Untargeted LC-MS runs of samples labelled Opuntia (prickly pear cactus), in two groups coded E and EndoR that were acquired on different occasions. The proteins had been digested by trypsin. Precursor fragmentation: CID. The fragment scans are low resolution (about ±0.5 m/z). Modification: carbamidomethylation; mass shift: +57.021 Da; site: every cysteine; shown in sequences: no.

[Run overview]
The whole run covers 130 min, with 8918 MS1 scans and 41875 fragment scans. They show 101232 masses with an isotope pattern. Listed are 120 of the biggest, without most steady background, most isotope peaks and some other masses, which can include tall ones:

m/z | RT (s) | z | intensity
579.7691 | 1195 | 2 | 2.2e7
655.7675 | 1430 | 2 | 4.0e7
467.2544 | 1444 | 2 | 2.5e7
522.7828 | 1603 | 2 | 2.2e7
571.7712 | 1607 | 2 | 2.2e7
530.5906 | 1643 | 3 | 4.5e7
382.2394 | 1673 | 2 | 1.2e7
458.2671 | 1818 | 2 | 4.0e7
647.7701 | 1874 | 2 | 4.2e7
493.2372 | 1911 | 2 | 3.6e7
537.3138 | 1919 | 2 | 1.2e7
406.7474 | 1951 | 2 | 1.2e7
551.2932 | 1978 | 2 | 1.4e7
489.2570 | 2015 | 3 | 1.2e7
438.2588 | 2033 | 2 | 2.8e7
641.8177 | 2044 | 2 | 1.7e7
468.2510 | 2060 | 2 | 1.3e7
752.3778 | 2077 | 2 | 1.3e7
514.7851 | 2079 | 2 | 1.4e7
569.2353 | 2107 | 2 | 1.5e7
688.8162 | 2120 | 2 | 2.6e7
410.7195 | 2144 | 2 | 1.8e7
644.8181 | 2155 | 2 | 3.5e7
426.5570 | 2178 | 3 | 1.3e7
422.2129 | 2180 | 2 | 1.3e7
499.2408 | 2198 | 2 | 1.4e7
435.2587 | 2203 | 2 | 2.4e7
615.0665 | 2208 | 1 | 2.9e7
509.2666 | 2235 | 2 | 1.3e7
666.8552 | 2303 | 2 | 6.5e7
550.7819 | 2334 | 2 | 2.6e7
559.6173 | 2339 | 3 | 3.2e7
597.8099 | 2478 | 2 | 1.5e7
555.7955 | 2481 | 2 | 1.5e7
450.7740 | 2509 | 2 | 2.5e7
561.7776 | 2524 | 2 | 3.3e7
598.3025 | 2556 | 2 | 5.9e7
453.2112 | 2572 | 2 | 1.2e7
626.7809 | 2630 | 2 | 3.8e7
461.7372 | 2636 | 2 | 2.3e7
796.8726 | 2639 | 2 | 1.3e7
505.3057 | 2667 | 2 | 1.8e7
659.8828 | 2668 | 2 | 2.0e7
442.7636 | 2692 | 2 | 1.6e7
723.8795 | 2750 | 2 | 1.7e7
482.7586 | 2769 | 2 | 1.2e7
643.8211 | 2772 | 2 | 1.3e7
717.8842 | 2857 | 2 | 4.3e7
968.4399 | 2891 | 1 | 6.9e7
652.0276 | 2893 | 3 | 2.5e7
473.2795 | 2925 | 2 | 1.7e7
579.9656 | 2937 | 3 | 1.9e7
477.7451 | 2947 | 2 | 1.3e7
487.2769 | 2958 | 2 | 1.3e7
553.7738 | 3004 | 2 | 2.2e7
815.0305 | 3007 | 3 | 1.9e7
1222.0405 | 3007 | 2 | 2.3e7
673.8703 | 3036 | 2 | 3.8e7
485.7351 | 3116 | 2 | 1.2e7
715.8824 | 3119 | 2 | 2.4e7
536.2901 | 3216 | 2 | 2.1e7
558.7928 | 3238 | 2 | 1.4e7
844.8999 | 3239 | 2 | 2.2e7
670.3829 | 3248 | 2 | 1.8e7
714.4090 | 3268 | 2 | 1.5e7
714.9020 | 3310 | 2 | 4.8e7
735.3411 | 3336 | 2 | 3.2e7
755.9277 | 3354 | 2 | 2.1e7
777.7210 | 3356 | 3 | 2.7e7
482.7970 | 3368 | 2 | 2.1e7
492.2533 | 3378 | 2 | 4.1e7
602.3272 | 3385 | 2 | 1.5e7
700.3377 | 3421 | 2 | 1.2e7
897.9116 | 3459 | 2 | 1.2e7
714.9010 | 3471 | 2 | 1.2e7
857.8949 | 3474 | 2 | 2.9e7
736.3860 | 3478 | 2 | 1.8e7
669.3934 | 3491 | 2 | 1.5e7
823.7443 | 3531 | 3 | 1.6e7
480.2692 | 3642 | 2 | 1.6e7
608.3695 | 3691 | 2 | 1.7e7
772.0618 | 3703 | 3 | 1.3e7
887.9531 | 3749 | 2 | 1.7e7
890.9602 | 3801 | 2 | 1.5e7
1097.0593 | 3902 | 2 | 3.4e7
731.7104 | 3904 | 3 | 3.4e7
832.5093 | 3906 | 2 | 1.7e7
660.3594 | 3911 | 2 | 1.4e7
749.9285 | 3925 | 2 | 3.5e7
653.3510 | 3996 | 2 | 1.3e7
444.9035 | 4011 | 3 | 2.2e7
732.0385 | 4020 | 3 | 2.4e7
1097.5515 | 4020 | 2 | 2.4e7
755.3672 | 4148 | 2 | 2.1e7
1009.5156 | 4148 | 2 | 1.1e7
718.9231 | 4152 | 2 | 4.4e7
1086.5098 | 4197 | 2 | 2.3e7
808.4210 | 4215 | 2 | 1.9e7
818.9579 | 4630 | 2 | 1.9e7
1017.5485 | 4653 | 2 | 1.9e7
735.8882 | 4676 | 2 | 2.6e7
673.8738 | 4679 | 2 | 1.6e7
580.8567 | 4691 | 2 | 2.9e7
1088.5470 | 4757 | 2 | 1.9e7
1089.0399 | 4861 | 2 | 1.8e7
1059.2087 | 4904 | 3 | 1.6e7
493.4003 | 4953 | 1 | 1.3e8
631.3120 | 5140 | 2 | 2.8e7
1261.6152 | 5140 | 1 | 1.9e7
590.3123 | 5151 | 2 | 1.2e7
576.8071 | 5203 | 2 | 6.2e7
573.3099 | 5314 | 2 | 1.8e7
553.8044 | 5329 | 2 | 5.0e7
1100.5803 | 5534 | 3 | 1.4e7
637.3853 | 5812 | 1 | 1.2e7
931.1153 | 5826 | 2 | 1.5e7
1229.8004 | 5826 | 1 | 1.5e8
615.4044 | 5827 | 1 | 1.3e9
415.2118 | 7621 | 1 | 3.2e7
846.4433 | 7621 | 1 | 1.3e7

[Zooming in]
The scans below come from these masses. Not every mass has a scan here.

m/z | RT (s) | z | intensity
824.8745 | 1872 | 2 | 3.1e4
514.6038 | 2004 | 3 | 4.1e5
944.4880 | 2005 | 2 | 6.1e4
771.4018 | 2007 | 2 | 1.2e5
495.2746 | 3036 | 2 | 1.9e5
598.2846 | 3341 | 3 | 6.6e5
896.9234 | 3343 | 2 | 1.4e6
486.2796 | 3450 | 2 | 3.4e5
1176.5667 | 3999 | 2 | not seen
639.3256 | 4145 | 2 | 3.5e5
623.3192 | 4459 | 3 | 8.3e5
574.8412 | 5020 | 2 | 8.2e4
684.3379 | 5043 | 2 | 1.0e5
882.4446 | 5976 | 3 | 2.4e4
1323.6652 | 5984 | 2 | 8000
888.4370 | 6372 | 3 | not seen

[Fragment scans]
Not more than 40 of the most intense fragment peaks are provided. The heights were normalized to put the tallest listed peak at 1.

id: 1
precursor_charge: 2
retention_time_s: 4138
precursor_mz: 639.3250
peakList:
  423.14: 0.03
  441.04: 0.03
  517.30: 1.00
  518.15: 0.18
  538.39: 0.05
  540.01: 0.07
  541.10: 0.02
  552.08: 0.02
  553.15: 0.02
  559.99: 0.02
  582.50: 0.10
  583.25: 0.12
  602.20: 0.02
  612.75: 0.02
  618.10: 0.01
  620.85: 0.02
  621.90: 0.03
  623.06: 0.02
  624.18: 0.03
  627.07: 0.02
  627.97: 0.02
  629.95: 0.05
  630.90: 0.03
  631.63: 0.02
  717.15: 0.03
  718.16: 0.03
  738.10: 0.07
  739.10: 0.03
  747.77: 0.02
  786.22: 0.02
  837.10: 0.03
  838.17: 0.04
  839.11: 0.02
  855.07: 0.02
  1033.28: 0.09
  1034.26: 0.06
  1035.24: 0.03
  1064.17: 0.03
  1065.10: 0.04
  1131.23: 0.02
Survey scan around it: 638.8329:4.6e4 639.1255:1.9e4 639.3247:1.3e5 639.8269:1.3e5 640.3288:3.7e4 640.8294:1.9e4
Labelled peaks:
ion	m/z
b4	441.04
y9 2+	517.30
b5	540.01
b5 isotope	541.10
y4	552.08
y10 2+	583.25
y6	738.10
y6 isotope	739.10
b8-NH3	838.17
b8-NH3 isotope	839.11
b8	855.07
y9	1033.28
y9 isotope	1034.26
ID: (+42.01)-AMPVVDAEYLK (very strong)

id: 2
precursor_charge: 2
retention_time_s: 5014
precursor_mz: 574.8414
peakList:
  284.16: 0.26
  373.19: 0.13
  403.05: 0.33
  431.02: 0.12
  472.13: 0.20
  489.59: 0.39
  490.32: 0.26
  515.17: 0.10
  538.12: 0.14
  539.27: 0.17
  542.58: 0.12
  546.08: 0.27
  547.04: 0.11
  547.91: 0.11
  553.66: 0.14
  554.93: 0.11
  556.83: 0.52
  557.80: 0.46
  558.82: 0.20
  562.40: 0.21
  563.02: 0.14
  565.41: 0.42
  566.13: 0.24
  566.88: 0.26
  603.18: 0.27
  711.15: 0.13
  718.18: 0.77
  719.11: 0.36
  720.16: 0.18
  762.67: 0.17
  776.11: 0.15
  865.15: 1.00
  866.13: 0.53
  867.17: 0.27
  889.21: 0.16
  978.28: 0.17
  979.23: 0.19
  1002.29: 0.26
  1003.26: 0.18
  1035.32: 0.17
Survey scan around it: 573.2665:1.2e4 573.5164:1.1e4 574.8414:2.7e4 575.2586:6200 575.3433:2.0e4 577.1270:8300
Labelled peaks:
ion	m/z
b3	284.16
y3	373.19
a4	403.05
b4	431.02
y4	472.13
y8 2+	489.59
b5	546.08
b5 isotope	547.04
precursor-H2O 2+	565.41
y5	603.18
y6	718.18
y6 isotope	719.11
b7	776.11
y7	865.15
y7 isotope	866.13
b8	889.21
y8	978.28
b9	1002.29
b9 isotope	1003.26
y9	1035.32
ID: LGLFDMVLIK (very strong)

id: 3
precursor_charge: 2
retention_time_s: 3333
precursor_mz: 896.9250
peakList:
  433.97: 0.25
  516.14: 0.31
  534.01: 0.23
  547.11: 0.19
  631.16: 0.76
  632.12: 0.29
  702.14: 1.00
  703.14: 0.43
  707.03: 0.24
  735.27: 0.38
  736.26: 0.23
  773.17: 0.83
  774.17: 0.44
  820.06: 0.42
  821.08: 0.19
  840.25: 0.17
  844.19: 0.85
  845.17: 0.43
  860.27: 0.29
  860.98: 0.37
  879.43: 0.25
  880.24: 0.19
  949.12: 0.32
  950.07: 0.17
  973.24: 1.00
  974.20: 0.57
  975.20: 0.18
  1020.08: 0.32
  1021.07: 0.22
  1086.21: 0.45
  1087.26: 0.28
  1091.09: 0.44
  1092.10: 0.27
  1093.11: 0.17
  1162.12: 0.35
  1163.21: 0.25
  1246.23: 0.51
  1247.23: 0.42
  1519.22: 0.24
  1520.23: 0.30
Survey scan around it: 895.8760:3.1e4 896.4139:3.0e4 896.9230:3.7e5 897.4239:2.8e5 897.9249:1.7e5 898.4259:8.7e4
Labelled peaks:
ion	m/z
b3	433.97
y4	516.14
b4	547.11
y5	631.16
y5 isotope	632.12
y6	702.14
y6 isotope	703.14
b5	707.03
y7	773.17
y7 isotope	774.17
b6	820.06
b6 isotope	821.08
y14 2+	840.25
y8	844.19
y8 isotope	845.17
b7	949.12
b7 isotope	950.07
y9	973.24
y9 isotope	974.20
b8	1020.08
b8 isotope	1021.07
y10	1086.21
y10 isotope	1087.26
b9	1091.09
b9 isotope	1092.10
b10	1162.12
b10 isotope	1163.21
y11	1246.23
y11 isotope	1247.23
ID: LCCLCIEAAADQIQK (very strong)

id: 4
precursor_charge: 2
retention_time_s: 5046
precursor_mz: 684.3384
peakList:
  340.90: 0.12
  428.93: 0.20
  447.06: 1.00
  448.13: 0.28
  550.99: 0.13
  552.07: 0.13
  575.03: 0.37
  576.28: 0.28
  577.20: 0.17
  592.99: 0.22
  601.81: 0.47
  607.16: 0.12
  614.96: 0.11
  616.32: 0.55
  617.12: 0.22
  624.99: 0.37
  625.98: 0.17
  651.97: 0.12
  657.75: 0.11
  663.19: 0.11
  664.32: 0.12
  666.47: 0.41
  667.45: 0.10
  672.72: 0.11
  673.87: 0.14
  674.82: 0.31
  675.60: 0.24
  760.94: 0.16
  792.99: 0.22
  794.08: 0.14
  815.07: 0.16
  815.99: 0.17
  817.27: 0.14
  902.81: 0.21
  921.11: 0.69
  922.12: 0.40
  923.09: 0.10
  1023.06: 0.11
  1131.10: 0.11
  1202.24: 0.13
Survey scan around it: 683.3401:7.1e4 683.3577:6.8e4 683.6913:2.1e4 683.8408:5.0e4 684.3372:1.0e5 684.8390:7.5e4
Labelled peaks:
ion	m/z
y4-H2O	428.93
y4	447.06
y4 isotope	448.13
y6	575.03
b6	607.16
y7	760.94
b7	792.99
b7 isotope	794.08
b9	921.11
b9 isotope	922.12
b12	1202.24
ID: TMISSSWGAPLAF (weak)

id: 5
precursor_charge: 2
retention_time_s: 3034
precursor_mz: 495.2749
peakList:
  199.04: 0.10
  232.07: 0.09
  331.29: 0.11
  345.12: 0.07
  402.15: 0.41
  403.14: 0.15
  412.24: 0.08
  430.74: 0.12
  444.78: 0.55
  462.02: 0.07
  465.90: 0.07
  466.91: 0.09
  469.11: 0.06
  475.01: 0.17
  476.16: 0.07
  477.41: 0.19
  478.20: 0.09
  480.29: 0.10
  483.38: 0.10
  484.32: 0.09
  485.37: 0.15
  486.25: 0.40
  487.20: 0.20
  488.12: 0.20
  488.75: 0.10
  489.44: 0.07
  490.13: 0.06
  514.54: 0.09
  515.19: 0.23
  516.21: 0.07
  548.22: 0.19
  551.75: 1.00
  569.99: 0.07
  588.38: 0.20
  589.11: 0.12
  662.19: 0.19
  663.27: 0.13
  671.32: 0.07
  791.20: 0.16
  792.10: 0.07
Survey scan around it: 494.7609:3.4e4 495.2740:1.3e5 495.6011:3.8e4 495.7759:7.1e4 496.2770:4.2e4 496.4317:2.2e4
Labelled peaks:
ion	m/z
b2	199.04
y2	232.07
y3	345.12
y4	402.15
y4 isotope	403.14
y8 2+	444.78
b4	475.01
b4 isotope	476.16
precursor-H2O 2+	486.25
y5	515.19
y5 isotope	516.21
b5-H2O	569.99
y6	662.19
y7	791.20
y7 isotope	792.10
ID: TPEFLGLGR (very strong)

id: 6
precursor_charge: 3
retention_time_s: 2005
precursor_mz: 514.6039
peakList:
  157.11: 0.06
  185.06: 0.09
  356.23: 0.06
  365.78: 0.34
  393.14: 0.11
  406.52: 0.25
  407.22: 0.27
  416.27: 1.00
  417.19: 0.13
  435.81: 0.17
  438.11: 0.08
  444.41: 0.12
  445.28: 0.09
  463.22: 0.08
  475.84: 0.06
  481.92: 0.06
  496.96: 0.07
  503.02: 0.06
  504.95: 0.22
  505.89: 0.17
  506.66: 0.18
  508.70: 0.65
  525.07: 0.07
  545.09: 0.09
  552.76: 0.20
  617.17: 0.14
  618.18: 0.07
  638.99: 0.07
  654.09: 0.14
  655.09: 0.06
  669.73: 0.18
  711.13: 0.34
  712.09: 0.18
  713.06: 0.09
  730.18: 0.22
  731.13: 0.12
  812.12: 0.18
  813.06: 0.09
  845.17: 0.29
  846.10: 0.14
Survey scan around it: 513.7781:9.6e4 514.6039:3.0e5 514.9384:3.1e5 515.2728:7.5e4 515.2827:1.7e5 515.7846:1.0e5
Labelled peaks:
ion	m/z
y7 2+	356.23
b6 2+	365.78
y8 2+	406.52
b7 2+	416.27
b8-H2O 2+	435.81
y4	438.11
y9 2+	463.22
precursor-H2O 3+	508.70
y5	525.07
y10 2+	545.09
b10 2+	552.76
b5	617.17
b5 isotope	618.18
y6	654.09
y6 isotope	655.09
b12 2+	669.73
y7	711.13
y7 isotope	712.09
b6	730.18
b6 isotope	731.13
y8	812.12
y8 isotope	813.06
ID: SRPIYITGESYAGK (very strong)

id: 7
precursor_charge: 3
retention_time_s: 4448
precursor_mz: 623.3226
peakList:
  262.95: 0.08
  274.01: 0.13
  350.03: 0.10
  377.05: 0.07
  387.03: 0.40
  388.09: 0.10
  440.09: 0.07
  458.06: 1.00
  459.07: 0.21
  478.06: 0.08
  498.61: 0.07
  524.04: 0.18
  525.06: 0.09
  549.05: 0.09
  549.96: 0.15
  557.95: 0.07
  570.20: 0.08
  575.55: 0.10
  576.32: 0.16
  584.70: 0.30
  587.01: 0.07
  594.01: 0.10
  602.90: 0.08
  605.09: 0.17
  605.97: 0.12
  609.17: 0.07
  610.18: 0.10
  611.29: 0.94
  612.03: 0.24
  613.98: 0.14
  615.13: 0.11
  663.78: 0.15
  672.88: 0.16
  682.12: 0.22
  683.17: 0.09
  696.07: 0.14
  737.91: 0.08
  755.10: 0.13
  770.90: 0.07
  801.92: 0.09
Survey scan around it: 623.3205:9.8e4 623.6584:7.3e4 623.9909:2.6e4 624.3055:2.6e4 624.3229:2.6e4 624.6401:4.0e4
Labelled peaks:
ion	m/z
y3	377.05
b5	478.06
b10-H2O 2+	498.61
y4	524.04
b12-H2O 2+	584.70
b12 2+ or y5-NH3	594.01
y5	611.29
b14-H2O 2+	663.78
b14 2+	672.88
y6	682.12
y6 isotope	683.17
y13 2+	696.07
ID: AATSFPQVVLTAASFDSR (strong)

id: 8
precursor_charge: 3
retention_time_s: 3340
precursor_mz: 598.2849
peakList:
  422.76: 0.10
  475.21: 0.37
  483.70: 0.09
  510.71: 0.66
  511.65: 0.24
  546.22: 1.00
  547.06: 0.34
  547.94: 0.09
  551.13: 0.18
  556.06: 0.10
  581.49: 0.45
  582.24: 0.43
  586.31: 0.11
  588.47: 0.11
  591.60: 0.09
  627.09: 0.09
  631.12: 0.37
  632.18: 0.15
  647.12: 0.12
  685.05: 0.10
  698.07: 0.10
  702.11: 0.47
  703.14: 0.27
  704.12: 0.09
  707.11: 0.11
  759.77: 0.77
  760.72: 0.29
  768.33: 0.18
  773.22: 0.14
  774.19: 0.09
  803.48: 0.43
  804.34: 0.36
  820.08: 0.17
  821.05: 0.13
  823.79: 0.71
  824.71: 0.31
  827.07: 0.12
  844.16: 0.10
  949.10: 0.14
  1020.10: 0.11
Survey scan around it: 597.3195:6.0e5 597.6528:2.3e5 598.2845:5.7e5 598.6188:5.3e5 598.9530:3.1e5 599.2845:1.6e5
The same neutral mass as scan 3, at another charge and at about the same time. Recurring here: scan 3's b5, b6, b7, b8, y5, y6, y7 and y8.
Labelled peaks:
ion	m/z
y8 2+	422.76
b7 2+	475.21
b8 2+	510.71
b9 2+	546.22
b10 2+	581.49
y5	631.12
y5 isotope	632.18
y6	702.11
b5	707.11
b13 2+	759.77
y7	773.22
b6	820.08
b14 2+	823.79
y8	844.16
b7	949.10
b8	1020.10
ID: LCCLCIEAAADQIQK (very strong)

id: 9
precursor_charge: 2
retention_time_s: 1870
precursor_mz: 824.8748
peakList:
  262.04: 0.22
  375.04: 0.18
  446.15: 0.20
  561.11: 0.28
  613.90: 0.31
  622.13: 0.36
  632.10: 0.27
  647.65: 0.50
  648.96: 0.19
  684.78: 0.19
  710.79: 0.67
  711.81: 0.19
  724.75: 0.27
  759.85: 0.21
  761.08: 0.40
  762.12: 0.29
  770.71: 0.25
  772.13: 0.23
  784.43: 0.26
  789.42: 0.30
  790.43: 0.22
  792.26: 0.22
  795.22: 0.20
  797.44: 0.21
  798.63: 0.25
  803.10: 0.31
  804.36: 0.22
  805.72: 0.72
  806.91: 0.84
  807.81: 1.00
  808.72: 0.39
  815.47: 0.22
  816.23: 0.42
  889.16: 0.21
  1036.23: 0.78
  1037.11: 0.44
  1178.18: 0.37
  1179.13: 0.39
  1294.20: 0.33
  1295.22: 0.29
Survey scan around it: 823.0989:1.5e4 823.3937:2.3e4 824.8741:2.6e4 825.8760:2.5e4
Labelled peaks:
ion	m/z
y2	262.04
y3	375.04
y4	446.15
y5	561.11
y6	632.10
y13 2+	724.75
y7	761.08
y14-H2O 2+	772.13
precursor-H2O 2+	815.47
y8	889.16
ID: SLDDTNNQEADAISR (very strong)

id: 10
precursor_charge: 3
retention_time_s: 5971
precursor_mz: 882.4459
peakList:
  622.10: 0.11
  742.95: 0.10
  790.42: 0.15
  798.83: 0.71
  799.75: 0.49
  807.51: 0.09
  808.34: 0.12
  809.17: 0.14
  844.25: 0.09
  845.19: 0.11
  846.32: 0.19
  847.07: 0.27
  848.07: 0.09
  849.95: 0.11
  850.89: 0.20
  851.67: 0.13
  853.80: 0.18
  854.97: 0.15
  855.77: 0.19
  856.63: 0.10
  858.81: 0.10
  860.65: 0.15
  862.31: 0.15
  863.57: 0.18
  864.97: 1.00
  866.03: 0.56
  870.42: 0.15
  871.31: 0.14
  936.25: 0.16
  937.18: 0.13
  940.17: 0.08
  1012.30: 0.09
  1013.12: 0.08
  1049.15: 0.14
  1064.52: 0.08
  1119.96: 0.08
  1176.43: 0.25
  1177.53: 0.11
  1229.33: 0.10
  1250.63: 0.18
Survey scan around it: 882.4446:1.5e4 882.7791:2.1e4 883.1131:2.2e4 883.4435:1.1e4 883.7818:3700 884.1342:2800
Labelled peaks:
ion	m/z
y5	622.10
b17 2+	798.83
y6	808.34
y14 2+	809.17
y15 2+	845.19
b18-H2O 2+	846.32
y7	864.97
y7 isotope	866.03
y8	936.25
b11-NH3	940.17
b21 2+	1012.30
y9	1049.15
b24 2+	1176.43
ID: NSGMADGGPVAANINNLLAGWTQVFK (strong)

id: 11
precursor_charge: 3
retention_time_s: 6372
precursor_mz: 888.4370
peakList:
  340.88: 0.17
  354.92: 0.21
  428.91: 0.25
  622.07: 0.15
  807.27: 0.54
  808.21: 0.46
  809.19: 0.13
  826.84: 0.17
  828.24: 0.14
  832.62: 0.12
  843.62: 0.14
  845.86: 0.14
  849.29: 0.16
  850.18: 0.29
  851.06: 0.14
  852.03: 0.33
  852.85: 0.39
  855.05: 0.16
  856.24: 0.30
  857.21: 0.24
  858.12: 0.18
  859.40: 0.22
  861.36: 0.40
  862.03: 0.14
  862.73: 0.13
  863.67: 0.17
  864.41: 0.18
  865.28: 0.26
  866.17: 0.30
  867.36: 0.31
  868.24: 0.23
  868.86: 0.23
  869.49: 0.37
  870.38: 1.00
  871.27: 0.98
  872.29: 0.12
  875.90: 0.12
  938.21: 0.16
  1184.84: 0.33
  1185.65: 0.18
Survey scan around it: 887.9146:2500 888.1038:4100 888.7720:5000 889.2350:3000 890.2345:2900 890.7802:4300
Labelled peaks:
ion	m/z
b17 2+	807.27
y15 2+	845.86
b18-H2O 2+	855.05
y7	865.28
b24 2+	1184.84
ID: NSGM(+15.99)ADGGPVAANIN(+0.98)NLLAGWTQVFK with an M+1 precursor (very weak) / NSGM(+15.99)ADGGPVAAN(+0.98)INNLLAGWTQVFK with an M+1 precursor (very weak) / NSGM(+15.99)ADGGPVAANINN(+0.98)LLAGWTQVFK with an M+1 precursor (very weak) / N(+0.98)SGM(+15.99)ADGGPVAANINNLLAGWTQVFK with an M+1 precursor (very weak)

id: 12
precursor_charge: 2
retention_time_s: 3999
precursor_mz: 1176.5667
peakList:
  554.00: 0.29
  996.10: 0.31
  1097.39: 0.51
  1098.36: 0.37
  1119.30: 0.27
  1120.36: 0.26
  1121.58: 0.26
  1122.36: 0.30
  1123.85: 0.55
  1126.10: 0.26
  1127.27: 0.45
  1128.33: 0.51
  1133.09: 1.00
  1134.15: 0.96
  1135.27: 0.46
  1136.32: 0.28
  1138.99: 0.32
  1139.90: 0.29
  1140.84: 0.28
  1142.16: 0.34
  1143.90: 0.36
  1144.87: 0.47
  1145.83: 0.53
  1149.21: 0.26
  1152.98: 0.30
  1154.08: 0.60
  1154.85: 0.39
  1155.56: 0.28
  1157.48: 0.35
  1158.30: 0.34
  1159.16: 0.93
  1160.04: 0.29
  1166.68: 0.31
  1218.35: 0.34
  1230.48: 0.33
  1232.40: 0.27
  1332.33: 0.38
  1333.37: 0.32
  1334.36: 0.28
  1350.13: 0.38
Labelled peaks: -
ID: not identified

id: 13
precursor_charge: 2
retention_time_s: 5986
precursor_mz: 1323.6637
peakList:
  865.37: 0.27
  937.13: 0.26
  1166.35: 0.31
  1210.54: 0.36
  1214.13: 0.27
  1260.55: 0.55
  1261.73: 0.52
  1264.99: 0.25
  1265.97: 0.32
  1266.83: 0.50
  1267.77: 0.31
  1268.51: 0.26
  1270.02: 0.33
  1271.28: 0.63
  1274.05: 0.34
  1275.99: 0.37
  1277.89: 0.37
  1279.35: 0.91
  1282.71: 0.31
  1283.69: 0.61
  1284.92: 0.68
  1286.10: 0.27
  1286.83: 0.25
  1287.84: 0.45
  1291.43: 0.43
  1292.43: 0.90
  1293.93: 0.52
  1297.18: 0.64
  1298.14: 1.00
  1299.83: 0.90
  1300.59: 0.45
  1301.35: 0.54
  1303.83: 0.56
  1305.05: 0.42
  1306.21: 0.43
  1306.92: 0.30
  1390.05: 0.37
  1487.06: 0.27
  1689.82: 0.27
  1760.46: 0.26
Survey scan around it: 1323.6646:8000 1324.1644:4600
Labelled peaks:
ion	m/z
y7	865.37
ID: NSGMADGGPVAANINNLLAGWTQVFK with an M+1 precursor (weak)

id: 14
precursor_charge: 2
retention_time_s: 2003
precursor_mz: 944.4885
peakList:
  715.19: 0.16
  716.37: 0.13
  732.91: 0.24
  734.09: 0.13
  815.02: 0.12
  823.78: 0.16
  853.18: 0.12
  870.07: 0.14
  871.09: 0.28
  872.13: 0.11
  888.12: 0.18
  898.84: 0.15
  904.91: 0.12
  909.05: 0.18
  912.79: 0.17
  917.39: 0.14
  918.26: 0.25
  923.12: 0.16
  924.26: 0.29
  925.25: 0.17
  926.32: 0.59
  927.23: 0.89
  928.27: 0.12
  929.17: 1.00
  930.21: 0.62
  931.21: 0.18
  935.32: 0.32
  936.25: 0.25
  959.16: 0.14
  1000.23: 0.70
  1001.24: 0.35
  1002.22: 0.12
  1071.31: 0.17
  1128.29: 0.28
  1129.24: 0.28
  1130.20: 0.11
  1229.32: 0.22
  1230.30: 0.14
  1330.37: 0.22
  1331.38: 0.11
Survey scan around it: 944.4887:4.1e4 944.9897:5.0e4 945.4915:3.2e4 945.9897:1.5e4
Labelled peaks:
ion	m/z
y17 2+	823.78
b9-H2O	870.07
b9-NH3	871.09
b9-NH3 isotope	872.13
b9	888.12
y9	929.17
y9 isotope	930.21
precursor-H2O 2+	935.32
b10	959.16
y10	1000.23
y10 isotope	1001.24
y11	1071.31
y12	1128.29
y13	1229.32
y13 isotope	1230.30
y14	1330.37
y14 isotope	1331.38
ID: QLTSQTTGAAPVEGETVAK (strong)

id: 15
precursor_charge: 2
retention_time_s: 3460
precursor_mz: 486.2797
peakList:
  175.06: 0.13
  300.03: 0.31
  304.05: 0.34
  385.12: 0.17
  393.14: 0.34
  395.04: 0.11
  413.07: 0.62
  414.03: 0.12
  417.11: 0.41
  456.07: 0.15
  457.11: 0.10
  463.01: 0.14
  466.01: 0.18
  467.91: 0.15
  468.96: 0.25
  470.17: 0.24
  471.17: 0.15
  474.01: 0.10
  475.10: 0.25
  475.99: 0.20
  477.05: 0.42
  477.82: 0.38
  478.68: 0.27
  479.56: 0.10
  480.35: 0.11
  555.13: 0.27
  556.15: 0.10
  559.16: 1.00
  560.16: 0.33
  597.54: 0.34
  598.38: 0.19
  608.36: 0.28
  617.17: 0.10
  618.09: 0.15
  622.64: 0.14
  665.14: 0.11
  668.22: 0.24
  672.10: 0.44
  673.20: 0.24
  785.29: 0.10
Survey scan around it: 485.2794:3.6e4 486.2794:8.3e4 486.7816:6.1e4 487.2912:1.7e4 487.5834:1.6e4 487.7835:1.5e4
Labelled peaks:
ion	m/z
y1	175.06
b3	300.03
y2	304.05
a4	385.12
y7 2+	393.14
b4-H2O	395.04
b4	413.07
b4 isotope	414.03
y3	417.11
precursor-H2O 2+	477.05
b6	555.13
b6 isotope	556.15
y5	559.16
y5 isotope	560.16
b7	668.22
y6	672.10
y6 isotope	673.20
y7	785.29
ID: ADILAALER (very strong)

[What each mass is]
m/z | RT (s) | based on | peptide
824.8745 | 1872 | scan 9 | SLDDTNNQEADAISR
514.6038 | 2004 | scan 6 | SRPIYITGESYAGK
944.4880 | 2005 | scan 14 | QLTSQTTGAAPVEGETVAK
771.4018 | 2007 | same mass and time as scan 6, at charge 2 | SRPIYITGESYAGK
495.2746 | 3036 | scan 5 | TPEFLGLGR
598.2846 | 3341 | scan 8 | LCCLCIEAAADQIQK
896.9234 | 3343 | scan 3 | LCCLCIEAAADQIQK
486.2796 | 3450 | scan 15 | ADILAALER
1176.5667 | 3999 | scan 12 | unassigned
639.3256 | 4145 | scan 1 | (+42.01)-AMPVVDAEYLK
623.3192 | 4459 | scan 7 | AATSFPQVVLTAASFDSR
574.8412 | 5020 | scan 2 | LGLFDMVLIK
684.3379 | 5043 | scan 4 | TMISSSWGAPLAF (uncertain)
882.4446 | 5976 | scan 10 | NSGMADGGPVAANINNLLAGWTQVFK
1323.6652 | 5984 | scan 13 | NSGMADGGPVAANINNLLAGWTQVFK with an M+1 precursor (only a guess)
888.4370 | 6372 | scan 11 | NSGM(+15.99)ADGGPVAANIN(+0.98)NLLAGWTQVFK with an M+1 precursor (only a guess)